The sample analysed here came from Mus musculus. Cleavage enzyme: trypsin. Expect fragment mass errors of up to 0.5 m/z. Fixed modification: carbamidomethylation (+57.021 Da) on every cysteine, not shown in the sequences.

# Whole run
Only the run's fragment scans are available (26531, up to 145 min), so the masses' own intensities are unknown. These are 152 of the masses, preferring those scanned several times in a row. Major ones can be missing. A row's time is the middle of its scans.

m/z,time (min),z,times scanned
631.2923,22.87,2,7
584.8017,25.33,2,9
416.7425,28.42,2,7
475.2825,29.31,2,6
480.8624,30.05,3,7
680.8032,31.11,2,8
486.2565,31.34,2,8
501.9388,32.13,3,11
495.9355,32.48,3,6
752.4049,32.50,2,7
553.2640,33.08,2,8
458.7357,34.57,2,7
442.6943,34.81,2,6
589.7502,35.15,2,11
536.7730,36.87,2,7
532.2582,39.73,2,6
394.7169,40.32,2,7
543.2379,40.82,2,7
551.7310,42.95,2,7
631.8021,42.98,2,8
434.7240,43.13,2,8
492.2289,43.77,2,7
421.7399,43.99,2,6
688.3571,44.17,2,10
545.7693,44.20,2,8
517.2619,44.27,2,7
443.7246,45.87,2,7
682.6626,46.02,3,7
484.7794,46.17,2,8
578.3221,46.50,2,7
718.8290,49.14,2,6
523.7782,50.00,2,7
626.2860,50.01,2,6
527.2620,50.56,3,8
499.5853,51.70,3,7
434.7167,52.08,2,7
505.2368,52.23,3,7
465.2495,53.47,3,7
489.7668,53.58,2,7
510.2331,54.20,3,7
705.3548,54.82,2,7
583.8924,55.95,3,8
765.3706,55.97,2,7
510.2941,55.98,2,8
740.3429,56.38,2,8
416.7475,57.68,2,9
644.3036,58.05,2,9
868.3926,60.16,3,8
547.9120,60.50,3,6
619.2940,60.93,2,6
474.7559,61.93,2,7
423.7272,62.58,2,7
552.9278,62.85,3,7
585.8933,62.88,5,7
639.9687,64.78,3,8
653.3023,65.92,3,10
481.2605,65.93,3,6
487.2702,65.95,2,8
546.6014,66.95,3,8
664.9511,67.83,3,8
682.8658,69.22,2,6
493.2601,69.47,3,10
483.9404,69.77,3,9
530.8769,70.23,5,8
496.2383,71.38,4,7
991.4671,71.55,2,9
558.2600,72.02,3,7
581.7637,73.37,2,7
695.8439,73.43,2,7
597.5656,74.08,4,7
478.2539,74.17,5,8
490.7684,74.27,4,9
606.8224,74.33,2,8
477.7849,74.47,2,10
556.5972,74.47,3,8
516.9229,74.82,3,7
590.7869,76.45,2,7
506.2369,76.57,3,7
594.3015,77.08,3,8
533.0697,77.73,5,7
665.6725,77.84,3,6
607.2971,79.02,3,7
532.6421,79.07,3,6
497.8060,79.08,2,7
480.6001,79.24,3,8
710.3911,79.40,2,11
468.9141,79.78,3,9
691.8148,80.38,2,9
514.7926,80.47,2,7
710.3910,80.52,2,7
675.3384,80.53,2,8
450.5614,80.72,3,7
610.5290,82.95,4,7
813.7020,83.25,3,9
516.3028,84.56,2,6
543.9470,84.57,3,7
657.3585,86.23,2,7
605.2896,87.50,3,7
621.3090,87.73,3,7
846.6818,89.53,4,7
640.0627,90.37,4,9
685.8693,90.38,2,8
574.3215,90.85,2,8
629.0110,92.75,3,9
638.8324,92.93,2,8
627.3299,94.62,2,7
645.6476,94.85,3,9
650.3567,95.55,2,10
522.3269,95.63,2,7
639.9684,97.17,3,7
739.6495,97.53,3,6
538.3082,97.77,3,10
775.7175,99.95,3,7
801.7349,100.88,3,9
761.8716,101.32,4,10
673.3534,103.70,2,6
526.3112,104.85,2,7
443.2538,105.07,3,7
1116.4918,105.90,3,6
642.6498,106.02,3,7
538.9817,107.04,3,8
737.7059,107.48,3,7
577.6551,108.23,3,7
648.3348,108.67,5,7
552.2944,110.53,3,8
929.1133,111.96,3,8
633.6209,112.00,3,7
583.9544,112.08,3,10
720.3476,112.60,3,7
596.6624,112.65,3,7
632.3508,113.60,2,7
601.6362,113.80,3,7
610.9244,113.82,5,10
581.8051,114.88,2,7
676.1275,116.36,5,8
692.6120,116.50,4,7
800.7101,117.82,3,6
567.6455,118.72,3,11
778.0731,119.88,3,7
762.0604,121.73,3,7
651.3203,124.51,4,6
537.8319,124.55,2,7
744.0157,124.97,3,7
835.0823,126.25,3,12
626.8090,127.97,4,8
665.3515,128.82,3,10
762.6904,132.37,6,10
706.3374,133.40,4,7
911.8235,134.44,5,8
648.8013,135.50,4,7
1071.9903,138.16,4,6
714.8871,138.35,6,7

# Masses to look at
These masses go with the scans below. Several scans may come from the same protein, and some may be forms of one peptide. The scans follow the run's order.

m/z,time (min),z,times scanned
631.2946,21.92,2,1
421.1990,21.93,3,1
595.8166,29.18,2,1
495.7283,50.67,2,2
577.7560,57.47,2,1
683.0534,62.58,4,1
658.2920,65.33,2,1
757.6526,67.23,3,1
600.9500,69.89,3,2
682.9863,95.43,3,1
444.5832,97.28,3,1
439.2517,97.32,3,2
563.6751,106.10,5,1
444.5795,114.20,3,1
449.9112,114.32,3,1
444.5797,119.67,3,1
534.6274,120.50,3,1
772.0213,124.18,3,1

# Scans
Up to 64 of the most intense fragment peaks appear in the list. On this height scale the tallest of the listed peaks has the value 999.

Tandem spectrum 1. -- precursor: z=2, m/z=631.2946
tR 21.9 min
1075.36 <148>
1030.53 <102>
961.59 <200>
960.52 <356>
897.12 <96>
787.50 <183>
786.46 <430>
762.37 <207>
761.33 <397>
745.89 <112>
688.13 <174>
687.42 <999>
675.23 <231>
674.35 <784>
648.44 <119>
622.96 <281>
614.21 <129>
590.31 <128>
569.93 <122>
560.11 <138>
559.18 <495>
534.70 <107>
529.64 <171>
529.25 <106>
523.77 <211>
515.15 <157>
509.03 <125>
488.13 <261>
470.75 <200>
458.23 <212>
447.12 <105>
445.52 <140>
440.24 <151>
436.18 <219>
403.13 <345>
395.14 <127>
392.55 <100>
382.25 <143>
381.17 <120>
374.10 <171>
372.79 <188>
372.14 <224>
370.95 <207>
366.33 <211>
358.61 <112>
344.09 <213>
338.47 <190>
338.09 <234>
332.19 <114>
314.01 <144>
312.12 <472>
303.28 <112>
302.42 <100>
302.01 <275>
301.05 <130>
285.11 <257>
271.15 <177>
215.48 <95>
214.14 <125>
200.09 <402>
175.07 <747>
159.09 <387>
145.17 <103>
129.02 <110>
Suggested sequence: WDAQSPHQHR (prob. 99%)
Assigned peaks: y1 = 175.07, y2 = 312.12, y3 = 440.24, y5 = 674.35, y6 = 761.33, y6^2 = 381.17, y8 = 960.52, y9 = 1075.36, b2 = 302.01, y4-H2O = 559.18, y4-H2O M+1 = 560.11, y5 M+1 = 675.23, y6 M+1 = 762.37, y8 M+1 = 961.59

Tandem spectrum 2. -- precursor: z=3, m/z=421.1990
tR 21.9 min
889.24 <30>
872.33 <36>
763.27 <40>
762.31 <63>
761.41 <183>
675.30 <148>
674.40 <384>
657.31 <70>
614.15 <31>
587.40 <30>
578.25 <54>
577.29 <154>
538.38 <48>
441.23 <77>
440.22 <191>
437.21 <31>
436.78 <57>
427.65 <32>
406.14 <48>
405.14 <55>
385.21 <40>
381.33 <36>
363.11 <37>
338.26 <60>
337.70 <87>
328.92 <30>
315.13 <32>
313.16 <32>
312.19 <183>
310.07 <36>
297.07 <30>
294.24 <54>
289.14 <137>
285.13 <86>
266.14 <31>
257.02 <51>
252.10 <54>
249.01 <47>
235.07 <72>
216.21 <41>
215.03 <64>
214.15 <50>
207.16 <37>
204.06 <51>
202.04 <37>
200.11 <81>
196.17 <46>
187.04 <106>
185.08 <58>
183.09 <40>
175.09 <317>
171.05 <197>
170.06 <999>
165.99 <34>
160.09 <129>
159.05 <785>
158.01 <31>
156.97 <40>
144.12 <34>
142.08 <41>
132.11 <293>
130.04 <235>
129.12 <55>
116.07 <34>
Same neutral mass as scan 1, in a different charge state and at about the same time. Shared peaks include scan 1's y1, y2, y3, y5, y6 and y6^2.
Suggested sequence: WDAQSPHQHR (prob. 99%)
Assigned peaks: y1 = 175.09, y2 = 312.19, y3 = 440.22, y4 = 577.29, y4^2 = 289.14, y5 = 674.40, y5^2 = 337.70, y6 = 761.41, y6^2 = 381.33, y9^2 = 538.38, b3^2 = 187.04, b2-NH3 = 285.13, imm(W) = 159.05, y3 M+1 = 441.23, y4 M+1 = 578.25, y5 M+1 = 675.30, y6 M+1 = 762.31

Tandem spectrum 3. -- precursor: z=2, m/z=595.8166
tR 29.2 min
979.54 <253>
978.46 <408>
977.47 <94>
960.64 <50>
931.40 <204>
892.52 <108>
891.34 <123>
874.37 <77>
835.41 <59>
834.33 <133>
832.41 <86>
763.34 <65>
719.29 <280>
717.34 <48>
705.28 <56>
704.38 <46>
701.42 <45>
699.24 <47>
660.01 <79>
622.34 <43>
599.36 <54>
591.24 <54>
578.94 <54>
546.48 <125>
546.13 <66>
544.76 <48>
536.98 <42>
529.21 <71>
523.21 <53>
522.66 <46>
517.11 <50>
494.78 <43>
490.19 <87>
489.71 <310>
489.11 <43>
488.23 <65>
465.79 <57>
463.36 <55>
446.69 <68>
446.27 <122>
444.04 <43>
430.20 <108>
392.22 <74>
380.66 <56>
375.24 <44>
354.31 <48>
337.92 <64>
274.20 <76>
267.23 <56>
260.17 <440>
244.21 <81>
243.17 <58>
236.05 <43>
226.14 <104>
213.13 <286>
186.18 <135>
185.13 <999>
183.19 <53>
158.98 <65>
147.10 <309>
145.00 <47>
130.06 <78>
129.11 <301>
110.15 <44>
Suggested sequence: VLSGEDKSN[+0.9840]IK (prob. 98%)
Assigned peaks: y1 = 147.10, y2 = 260.17, y3 = 375.24, y6 = 705.28, y7 = 834.33, y8 = 891.34, y8^2 = 446.27, y9 = 978.46, y9^2 = 489.71, y10^2 = 546.48, b2 = 213.13, b9 = 931.40, y1-H2O = 129.11, y2-NH3 = 243.17, y8-NH3 = 874.37, a2 = 185.13, y7 M+1 = 835.41, y9 M+1 = 979.54

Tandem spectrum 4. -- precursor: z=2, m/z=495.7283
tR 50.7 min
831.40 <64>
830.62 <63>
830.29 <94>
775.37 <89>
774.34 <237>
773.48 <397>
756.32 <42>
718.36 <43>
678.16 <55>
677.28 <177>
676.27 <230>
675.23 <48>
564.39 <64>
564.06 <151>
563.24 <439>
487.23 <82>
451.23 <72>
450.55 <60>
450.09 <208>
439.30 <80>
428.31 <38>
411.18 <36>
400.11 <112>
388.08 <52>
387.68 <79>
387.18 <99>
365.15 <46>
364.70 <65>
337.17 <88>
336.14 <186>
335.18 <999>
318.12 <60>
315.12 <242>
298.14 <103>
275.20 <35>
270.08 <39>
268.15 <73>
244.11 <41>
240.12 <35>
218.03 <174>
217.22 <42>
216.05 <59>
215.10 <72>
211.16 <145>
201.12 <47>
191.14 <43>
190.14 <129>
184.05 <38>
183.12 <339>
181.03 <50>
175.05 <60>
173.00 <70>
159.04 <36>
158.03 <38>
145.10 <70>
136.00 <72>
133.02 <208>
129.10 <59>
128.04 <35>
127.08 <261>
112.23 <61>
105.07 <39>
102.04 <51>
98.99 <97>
Suggested sequence: CGPLLDCR (prob. 99%)
Assigned peaks: y1 = 175.05, y2 = 335.18, y3 = 450.09, y4 = 563.24, y5 = 676.27, y6 = 773.48, y6^2 = 387.18, y7 = 830.29, b2 = 218.03, b3 = 315.12, b4 = 428.31, y1-NH3 = 158.03, y2-NH3 = 318.12, y6-NH3 = 756.32, a1 = 133.02, a2 = 190.14, y4 M+1 = 564.06, y6 M+1 = 774.34

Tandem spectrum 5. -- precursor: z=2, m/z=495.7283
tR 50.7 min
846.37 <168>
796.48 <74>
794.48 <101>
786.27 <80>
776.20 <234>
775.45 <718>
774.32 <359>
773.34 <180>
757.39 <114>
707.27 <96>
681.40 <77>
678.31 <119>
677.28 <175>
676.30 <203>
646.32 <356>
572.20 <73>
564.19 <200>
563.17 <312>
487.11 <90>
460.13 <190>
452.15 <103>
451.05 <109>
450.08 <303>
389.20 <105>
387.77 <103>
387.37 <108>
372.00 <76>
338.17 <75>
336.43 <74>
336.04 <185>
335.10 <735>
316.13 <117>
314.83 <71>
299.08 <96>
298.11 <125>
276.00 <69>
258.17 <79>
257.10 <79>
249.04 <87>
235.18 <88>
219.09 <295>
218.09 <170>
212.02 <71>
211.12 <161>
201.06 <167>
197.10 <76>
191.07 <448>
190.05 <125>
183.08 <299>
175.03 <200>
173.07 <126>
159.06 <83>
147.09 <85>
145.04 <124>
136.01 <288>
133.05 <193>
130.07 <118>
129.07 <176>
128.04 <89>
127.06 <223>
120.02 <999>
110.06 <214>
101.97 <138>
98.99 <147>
Same precursor as scan 4 and at about the same time. Shared peaks include that scan's b2, y1, y2, y3, y4, y5, y6 and y6^2.
Suggested sequence: CGPLLDCR (prob. 99%)
Assigned peaks: y1 = 175.03, y2 = 335.10, y3 = 450.08, y4 = 563.17, y5 = 676.30, y6 = 773.34, y6^2 = 387.37, b2 = 218.09, a1 = 133.05, a2 = 190.05, y3 M+1 = 451.05

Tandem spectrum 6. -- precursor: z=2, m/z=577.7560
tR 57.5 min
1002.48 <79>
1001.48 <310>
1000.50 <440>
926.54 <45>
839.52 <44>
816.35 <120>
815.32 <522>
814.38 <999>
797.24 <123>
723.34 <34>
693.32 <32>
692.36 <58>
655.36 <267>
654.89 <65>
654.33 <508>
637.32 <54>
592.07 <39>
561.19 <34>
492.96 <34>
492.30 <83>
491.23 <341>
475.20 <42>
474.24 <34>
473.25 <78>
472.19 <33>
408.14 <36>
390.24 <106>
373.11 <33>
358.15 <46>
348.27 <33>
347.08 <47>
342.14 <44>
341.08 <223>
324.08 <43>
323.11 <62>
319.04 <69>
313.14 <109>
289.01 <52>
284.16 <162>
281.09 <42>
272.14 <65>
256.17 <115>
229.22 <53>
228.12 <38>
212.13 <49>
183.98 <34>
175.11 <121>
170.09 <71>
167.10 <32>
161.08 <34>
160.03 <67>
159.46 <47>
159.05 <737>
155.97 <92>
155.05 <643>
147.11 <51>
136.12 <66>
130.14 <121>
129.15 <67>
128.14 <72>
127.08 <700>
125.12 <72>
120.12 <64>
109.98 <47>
Suggested sequence: GPWCYTTNR (prob. 99%)
Assigned peaks: y1 = 175.11, y3 = 390.24, y4 = 491.23, y5 = 654.33, y6 = 814.38, y7 = 1000.50, b2 = 155.05, b3 = 341.08, y2-NH3 = 272.14, y3-NH3 = 373.11, y5-NH3 = 637.32, y6-NH3 = 797.24, b3-H2O = 323.11, a2 = 127.08, a3 = 313.14, imm(Y) = 136.12, imm(W) = 159.05, y4 M+1 = 492.30, y6 M+1 = 815.32, y7 M+1 = 1001.48

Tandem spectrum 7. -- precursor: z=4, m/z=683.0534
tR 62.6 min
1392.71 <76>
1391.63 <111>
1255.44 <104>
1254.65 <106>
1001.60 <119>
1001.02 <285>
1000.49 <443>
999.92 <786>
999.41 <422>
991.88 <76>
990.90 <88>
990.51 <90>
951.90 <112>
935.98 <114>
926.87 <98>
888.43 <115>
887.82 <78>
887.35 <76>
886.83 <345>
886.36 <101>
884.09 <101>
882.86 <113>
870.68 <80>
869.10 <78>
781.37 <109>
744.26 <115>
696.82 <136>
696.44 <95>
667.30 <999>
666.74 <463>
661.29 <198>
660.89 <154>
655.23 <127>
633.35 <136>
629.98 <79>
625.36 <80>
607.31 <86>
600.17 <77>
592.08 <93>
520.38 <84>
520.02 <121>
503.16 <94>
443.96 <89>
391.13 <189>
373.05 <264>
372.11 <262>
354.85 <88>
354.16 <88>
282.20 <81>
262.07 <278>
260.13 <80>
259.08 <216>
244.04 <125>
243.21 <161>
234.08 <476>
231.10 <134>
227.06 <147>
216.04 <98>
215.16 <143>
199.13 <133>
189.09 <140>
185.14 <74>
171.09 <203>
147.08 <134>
Suggested sequence: CTEELVPEGCYHGSGEQYRGSVSK (prob. 90%)
Assigned peaks: y1 = 147.08, y2 = 234.08, y6 = 633.35, y12 = 1254.65, y13 = 1391.63, y13^2 = 696.82, y16^2 = 886.83, y18^2 = 999.92, y18^3 = 666.74, b2 = 262.07, b3 = 391.13, b4 = 520.02, y18-H2O^2 = 990.51, b3-H2O = 373.05, y13 M+1 = 1392.71

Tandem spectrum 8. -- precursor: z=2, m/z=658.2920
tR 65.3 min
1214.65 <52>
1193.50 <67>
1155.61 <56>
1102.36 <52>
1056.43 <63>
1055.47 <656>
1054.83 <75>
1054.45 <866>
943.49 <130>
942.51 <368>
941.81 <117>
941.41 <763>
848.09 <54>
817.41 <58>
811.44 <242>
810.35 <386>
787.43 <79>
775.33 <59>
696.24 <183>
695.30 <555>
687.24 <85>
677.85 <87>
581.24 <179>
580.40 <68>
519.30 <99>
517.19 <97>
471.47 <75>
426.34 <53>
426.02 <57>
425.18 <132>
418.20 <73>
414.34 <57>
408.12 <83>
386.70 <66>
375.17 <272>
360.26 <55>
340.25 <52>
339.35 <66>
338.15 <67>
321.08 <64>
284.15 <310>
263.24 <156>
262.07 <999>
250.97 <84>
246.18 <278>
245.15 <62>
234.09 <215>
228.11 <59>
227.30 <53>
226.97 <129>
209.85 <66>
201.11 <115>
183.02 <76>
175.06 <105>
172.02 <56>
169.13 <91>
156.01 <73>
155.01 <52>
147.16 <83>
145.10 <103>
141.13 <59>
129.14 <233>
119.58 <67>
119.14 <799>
Suggested sequence: TCIMDNGVSYR (prob. 99%)
Assigned peaks: y1 = 175.06, y2 = 338.15, y3 = 425.18, y5 = 581.24, y6 = 695.30, y7 = 810.35, y8 = 941.41, y9 = 1054.45, y10 = 1214.65, b2 = 262.07, b3 = 375.17, y2-NH3 = 321.08, y3-NH3 = 408.12, b7-NH3 = 775.33, a2 = 234.09, y6 M+1 = 696.24, y7 M+1 = 811.44

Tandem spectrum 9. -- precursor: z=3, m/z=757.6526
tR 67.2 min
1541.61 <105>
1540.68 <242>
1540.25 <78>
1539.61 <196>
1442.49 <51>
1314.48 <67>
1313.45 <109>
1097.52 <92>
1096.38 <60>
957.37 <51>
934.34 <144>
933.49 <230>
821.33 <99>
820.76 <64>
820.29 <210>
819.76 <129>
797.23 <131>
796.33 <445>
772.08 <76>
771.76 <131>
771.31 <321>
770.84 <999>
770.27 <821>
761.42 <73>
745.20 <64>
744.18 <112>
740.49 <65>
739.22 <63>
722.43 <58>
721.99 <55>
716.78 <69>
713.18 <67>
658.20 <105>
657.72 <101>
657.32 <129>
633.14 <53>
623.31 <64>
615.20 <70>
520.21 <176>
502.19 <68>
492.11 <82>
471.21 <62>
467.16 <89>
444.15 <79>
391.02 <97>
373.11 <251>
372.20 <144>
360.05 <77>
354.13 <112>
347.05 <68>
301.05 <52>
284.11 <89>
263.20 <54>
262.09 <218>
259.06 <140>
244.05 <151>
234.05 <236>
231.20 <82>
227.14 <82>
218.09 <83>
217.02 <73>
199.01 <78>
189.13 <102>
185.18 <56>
Compared with scan 7, the neutral mass is about 458.25 Da lighter. Recurring here: that scan's b2, b3 and b4. Shifted by that mass, divided by the ion's charge: that scan's y12 to 796.33 (y7 here), y13 to 933.49 (y8 here), y16^2 to 657.32 (y11^2 here).
Suggested sequence: CTEELVPEGCYHGSGEQYR (prob. 99%)
Assigned peaks: y6 = 739.22, y7 = 796.33, y8 = 933.49, y8^2 = 467.16, y9 = 1096.38, y11 = 1313.45, y11^2 = 657.32, y12 = 1442.49, y12^2 = 721.99, y13 = 1539.61, y13^2 = 770.27, y14^2 = 820.29, b2 = 262.09, b3 = 391.02, b4 = 520.21, b5 = 633.14, y13-H2O^2 = 761.42, b2-H2O = 244.05, b3-H2O = 373.11, b4-H2O = 502.19, b5-H2O = 615.20, a2 = 234.05, a4 = 492.11, y7 M+1 = 797.23, y8 M+1 = 934.34, y11 M+1 = 1314.48

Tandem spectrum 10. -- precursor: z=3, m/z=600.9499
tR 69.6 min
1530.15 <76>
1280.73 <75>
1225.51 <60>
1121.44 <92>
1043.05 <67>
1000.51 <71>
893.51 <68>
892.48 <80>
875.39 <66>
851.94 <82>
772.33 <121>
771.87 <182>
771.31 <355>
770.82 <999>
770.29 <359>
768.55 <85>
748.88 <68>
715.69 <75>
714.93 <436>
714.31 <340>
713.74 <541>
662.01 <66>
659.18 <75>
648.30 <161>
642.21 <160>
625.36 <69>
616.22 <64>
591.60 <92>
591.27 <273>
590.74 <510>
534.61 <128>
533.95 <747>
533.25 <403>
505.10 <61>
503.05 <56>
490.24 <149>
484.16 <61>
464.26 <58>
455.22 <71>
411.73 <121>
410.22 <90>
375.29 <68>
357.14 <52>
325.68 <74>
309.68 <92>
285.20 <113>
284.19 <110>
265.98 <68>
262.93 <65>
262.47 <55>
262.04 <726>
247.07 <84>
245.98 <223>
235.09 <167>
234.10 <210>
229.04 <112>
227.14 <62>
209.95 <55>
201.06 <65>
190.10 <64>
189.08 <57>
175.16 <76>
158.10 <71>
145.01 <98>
Against scan 8, this peptide measures about 485.26 Da heavier. The peaks in common include scan 8's b2, b3 and y1.
Suggested sequence: TCIMDN[+0.9840]GVSYRGTVAR (prob. 95%)
Assigned peaks: y1 = 175.16, y2 = 245.98, y7^2 = 411.73, y8^2 = 455.22, y9^2 = 505.10, y10^2 = 533.25, y11^2 = 590.74, y12^2 = 648.30, y13^2 = 713.74, y14^2 = 770.82, b2 = 262.04, b3 = 375.29, b9^2 = 490.24, y1-NH3 = 158.10, y2-NH3 = 229.04, b3-H2O = 357.14, b8-NH3 = 875.39, a2 = 234.10

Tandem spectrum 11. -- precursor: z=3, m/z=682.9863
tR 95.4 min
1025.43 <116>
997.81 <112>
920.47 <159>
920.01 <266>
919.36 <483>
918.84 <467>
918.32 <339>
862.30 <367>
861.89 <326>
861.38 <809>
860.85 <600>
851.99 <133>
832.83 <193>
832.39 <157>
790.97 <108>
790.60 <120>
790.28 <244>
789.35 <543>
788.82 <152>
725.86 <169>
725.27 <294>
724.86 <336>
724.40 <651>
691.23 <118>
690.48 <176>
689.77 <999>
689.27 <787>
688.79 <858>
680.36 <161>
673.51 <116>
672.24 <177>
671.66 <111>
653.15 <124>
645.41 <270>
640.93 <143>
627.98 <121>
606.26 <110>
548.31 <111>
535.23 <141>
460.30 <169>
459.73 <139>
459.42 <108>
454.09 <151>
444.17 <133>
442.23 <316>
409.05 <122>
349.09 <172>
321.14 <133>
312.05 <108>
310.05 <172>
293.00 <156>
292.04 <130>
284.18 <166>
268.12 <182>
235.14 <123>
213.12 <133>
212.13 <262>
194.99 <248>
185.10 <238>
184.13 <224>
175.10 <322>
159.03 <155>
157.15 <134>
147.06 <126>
Suggested sequence: NPDGSEAPWCFTSRPGLR (prob. 99%)
Assigned peaks: y1 = 175.10, y4 = 442.23, y11^2 = 688.79, y11^3 = 459.73, y12^2 = 724.40, y13^2 = 789.35, y14^2 = 832.83, y15^2 = 861.38, y16^2 = 918.84, b2 = 212.13, y1-H2O = 157.15, b2-NH3 = 194.99, b3-NH3 = 310.05, b7-H2O = 653.15, a2 = 184.13, b15^2 or y15-H2O^2 = 851.99, imm(W) = 159.03

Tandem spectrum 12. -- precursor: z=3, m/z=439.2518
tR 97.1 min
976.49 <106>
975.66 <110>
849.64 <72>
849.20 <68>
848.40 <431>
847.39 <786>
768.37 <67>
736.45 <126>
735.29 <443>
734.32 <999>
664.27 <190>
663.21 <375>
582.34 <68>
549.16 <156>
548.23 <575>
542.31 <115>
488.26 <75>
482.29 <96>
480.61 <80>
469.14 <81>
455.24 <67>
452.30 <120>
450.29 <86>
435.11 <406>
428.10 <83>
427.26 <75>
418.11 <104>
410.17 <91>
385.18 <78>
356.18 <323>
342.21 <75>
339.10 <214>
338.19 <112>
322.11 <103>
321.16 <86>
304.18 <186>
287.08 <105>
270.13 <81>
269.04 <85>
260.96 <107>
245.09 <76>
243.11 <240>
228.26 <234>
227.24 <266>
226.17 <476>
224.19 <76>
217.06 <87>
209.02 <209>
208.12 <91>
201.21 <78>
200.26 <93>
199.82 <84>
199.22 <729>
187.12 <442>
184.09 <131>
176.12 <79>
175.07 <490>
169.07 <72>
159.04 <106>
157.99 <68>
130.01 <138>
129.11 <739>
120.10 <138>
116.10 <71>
Suggested sequence: LLNKLADLMER (prob. 99%)
Assigned peaks: y1 = 175.07, y2 = 304.18, y3 = 435.11, y4 = 548.23, y5 = 663.21, y6 = 734.32, y7 = 847.39, y8^2 = 488.26, b4 = 469.14, b5 = 582.34, b7 = 768.37, b7^2 = 385.18, y1-NH3 = 157.99, y2-NH3 = 287.08, y3-NH3 = 418.11, b4-NH3 = 452.30, a2 = 199.22, y4 M+1 = 549.16, y5 M+1 = 664.27, y6 M+1 = 735.29, y7 M+1 = 848.40

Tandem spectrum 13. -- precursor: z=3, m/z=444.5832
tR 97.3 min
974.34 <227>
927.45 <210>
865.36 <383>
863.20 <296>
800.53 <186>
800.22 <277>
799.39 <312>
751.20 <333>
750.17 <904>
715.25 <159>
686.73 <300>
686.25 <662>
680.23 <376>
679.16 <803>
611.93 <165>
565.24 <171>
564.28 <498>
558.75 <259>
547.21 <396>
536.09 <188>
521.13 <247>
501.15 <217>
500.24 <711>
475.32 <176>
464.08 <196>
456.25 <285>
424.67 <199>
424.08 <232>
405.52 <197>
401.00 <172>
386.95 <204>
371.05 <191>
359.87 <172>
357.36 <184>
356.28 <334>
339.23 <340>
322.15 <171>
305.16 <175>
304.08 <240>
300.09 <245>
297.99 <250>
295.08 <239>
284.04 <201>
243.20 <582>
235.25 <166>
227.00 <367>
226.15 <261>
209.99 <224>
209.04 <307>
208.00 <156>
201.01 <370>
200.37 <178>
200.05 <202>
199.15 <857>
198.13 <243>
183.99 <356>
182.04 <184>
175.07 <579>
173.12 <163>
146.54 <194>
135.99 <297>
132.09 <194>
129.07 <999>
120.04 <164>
Relative to scan 12, the neutral mass is about 15.99 Da heavier. The peaks in common include that scan's y1 and y2. Shifted by that mass: scan 12's y4 to 564.28, y5 to 679.16, y6 to 750.17, y7 to 863.20.
Suggested sequence: LLNKLADLM[+15.9949]ER (prob. 99%)
Assigned peaks: y1 = 175.07, y2 = 304.08, y4 = 564.28, y5 = 679.16, y6 = 750.17, y7 = 863.20, b2 = 227.00, b4^2 = 235.25, b2-H2O = 209.04, a2 = 199.15, y3^2 or b4-H2O^2 = 226.15, y4 M+1 = 565.24, y5 M+1 = 680.23, y6 M+1 = 751.20

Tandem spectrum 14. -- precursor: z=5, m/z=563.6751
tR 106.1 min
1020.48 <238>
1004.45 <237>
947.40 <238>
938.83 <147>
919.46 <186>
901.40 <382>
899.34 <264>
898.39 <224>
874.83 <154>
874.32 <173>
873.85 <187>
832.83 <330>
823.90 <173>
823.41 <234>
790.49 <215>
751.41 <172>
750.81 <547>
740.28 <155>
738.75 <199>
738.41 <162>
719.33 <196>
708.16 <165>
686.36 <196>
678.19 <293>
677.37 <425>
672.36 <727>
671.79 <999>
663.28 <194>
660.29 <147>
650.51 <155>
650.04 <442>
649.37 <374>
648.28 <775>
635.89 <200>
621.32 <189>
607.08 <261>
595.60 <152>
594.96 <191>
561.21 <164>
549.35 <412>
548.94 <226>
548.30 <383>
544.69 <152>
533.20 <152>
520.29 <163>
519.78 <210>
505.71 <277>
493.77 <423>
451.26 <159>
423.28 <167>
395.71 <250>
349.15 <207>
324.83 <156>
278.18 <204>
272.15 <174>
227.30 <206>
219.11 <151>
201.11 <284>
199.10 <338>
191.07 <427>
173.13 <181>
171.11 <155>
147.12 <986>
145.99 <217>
Suggested sequence: MSGN[+0.9840]GRELGEHGLYEYTELKTVAMK (prob. 45%); or MSGNGR[+0.9840]ELGEHGLYEYTELKTVAMK (prob. 30%)
Positional isomers that this scan does not fully resolve.
Assigned peaks (best match): y1 = 147.12, y2 = 278.18, y3 = 349.15, y5 = 549.35, y6 = 677.37, y7 = 790.49, y8 = 919.46, y9 = 1020.48, y12^2 = 738.75, y14^2 = 823.41, b2 = 219.11, b2-H2O = 201.11, a2 = 191.07

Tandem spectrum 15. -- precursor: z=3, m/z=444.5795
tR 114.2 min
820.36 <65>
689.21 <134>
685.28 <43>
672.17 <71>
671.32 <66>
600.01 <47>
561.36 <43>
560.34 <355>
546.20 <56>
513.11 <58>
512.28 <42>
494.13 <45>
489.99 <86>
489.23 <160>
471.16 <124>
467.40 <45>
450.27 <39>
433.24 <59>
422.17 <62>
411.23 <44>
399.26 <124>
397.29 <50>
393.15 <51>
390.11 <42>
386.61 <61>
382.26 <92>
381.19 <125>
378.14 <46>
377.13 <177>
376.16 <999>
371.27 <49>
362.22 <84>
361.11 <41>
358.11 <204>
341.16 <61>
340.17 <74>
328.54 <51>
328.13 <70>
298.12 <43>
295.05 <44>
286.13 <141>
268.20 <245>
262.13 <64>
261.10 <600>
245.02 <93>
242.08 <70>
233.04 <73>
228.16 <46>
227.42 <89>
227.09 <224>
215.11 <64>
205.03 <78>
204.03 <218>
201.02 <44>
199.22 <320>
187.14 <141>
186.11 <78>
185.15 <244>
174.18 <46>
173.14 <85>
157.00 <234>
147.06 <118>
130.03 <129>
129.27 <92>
Suggested sequence: LLLATMEALN[+0.9840]GGK (prob. 98%)
Assigned peaks: y1 = 147.06, y2 = 204.03, y3 = 261.10, y4 = 376.16, y5 = 489.23, y5^2 = 245.02, y6 = 560.34, y7 = 689.21, y8 = 820.36, b2 = 227.09, b3 = 340.17, b4 = 411.23, b5 = 512.28, b8^2 = 422.17, y1-NH3 = 130.03, y2-NH3 = 187.14, y4-H2O = 358.11, y5-H2O = 471.16, y7-H2O = 671.32, a2 = 199.22, y4 M+1 = 377.13, y6 M+1 = 561.36

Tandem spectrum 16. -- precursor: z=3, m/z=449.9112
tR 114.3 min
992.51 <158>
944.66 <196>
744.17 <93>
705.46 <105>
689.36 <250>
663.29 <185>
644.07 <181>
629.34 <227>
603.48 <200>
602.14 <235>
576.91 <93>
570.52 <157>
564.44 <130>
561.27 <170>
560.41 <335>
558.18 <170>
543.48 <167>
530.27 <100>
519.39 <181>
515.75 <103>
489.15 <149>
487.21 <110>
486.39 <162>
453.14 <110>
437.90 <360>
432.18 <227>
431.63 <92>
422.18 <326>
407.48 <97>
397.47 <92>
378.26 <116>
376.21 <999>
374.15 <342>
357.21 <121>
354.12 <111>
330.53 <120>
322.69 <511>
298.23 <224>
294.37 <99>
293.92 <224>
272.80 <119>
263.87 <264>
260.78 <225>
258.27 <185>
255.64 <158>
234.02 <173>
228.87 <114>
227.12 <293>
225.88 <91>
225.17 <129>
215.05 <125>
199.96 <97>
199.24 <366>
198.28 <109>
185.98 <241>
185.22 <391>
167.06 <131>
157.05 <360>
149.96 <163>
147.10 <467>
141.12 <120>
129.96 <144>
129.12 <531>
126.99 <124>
Relative to scan 15, the neutral mass is about 16.00 Da heavier. Shared peaks include that scan's b2, y1, y4, y5, y6 and y7.
Suggested sequence: LLLATM[+15.9949]EALN[+0.9840]GGK (prob. 98%)
Assigned peaks: y1 = 147.10, y4 = 376.21, y5 = 489.15, y6 = 560.41, y7 = 689.36, b2 = 227.12, y1-H2O = 129.12, a2 = 199.24

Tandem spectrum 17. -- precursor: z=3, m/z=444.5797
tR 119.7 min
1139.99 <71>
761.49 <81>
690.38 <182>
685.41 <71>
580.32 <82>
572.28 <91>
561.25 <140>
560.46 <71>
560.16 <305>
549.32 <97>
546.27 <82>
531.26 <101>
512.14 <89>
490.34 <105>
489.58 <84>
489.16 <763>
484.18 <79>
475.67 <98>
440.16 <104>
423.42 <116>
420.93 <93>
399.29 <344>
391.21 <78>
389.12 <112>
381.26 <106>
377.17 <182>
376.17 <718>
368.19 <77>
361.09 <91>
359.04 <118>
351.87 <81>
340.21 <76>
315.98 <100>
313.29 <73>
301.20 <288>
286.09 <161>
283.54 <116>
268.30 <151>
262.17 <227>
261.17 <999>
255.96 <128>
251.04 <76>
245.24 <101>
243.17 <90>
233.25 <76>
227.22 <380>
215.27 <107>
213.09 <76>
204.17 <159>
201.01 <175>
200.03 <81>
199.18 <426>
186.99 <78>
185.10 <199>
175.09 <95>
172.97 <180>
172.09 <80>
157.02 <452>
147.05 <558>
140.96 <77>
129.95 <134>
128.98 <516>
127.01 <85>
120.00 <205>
The same precursor as scan 15, but 5 min later. Recurring here: that scan's b5, y1, y2, y3, y4, y5, y5^2 and y6.
Suggested sequence: LLLATMEALN[+0.9840]GGK (prob. 98%)
Assigned peaks: y1 = 147.05, y2 = 204.17, y3 = 261.17, y4 = 376.17, y5 = 489.16, y5^2 = 245.24, y6 = 560.16, b2 = 227.22, b3 = 340.21, b5 = 512.14, y1-H2O = 128.98, y2-NH3 = 186.99, y3-H2O = 243.17, y4-NH3 = 359.04, b6-H2O^2 = 313.29, a2 = 199.18, y4 M+1 = 377.17

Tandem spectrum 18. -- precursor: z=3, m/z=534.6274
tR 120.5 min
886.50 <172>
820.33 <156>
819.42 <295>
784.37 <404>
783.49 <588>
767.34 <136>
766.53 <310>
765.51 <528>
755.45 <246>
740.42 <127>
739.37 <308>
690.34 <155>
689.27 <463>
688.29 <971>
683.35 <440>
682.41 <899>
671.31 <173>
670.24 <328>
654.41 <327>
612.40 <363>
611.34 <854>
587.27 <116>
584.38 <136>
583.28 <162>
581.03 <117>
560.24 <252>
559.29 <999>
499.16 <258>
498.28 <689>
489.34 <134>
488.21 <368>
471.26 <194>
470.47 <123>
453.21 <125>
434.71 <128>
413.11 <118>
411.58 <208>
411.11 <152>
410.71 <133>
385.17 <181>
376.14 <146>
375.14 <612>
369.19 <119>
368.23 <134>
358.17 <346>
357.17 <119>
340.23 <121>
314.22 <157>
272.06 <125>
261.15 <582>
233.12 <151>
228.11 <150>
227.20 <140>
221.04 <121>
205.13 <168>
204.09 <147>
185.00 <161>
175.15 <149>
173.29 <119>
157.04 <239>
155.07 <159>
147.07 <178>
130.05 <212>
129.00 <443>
Compared with scan 17, the neutral mass is about 270.14 Da heavier. Recurring here: scan 17's y1, y2 and y3.
Suggested sequence: DRLLLATMEALNGGK (prob. 99%)
Assigned peaks: y1 = 147.07, y2 = 204.09, y3 = 261.15, y4 = 375.14, y5 = 488.21, y6 = 559.29, y7 = 688.29, y8 = 819.42, b2 = 272.06, b3 = 385.17, b4 = 498.28, b5 = 611.34, b6 = 682.41, b7 = 783.49, y1-H2O = 129.00, y5-NH3 = 471.26, a3 or y4-H2O = 357.17, y4 M+1 = 376.14, y5 M+1 = 489.34, b4 M+1 = 499.16, y6 M+1 = 560.24, b5 M+1 = 612.40, b6 M+1 = 683.35, y7 M+1 = 689.27, y8 M+1 = 820.33

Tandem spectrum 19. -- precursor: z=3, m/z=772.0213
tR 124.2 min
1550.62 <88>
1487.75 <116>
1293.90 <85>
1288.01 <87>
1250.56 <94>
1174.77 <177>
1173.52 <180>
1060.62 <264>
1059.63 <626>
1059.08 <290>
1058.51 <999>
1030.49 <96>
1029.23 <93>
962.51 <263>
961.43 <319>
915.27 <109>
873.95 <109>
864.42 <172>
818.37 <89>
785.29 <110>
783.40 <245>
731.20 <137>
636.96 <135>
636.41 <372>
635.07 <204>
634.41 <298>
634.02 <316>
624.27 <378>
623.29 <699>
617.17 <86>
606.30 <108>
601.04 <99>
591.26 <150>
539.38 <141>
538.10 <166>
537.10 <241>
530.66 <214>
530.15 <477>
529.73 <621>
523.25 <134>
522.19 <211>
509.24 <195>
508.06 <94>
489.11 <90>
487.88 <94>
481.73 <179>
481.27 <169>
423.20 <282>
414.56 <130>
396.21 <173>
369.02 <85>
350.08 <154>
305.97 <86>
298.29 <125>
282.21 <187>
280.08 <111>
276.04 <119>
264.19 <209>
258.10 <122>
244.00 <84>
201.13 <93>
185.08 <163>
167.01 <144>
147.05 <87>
Suggested sequence: CDDDQPPSILDPPDQVVFEK (prob. 99%)
Assigned peaks: y1 = 147.05, y3 = 423.20, y4 = 522.19, y7 = 864.42, y8 = 961.43, y8^2 = 481.27, y9 = 1058.51, y9^2 = 529.73, y10 = 1173.52, b5 = 634.02, b6 = 731.20, b8 = 915.27, b5-NH3 = 617.17, y2-H2O or b2-H2O = 258.10, b2 or y2 = 276.04, b14^2 or y14-H2O^2 = 783.40

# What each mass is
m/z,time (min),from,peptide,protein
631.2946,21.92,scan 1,WDAQSPHQHR,Mst1
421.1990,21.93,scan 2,WDAQSPHQHR,Mst1
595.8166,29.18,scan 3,VLSGEDKSN[+0.9840]IK,Hba (or a close relative)
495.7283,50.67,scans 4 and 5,CGPLLDCR,Mst1
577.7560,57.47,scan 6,GPWCYTTNR,Mst1
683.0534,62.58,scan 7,CTEELVPEGCYHGSGEQYRGSVSK,Mst1
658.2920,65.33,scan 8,TCIMDNGVSYR,Mst1
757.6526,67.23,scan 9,CTEELVPEGCYHGSGEQYR,Mst1
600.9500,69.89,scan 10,TCIMDN[+0.9840]GVSYRGTVAR,Mst1
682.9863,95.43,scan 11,NPDGSEAPWCFTSRPGLR,Mst1
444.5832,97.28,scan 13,LLNKLADLM[+15.9949]ER,Aldh1a1 (or a close relative)
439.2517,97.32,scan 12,LLNKLADLMER,Aldh1a1 (or a close relative)
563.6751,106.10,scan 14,MSGN[+0.9840]GRELGEHGLYEYTELKTVAMK (only a guess),"Aldh1a1, if the peptide is right"
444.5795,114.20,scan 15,LLLATMEALN[+0.9840]GGK,Aldh1a1
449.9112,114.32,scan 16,LLLATM[+15.9949]EALN[+0.9840]GGK,Aldh1a1
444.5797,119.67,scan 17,LLLATMEALN[+0.9840]GGK,Aldh1a1
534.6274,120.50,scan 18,DRLLLATMEALNGGK,Aldh1a1
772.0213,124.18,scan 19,CDDDQPPSILDPPDQVVFEK,Mst1

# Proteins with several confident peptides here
- Scans 1, 2, 4, 5, 6, 7, 8, 9, 10, 11 and 19: 9 peptides of Hepatocyte growth factor-like protein (Mst1, P26928). These scans cover residues 60-67, 109-124, 166-174, 316-325, 343-360, 370-393 and 457-476 of its 716 residues.
- Scans 12, 13, 15, 16, 17 and 18: 3 peptides of Aldehyde dehydrogenase 1A1 (Aldh1a1, P24549). These scans cover residues 88-113 of its 501 residues. 1 of the peptides could also come from a close relative. Scan 14 may belong here too.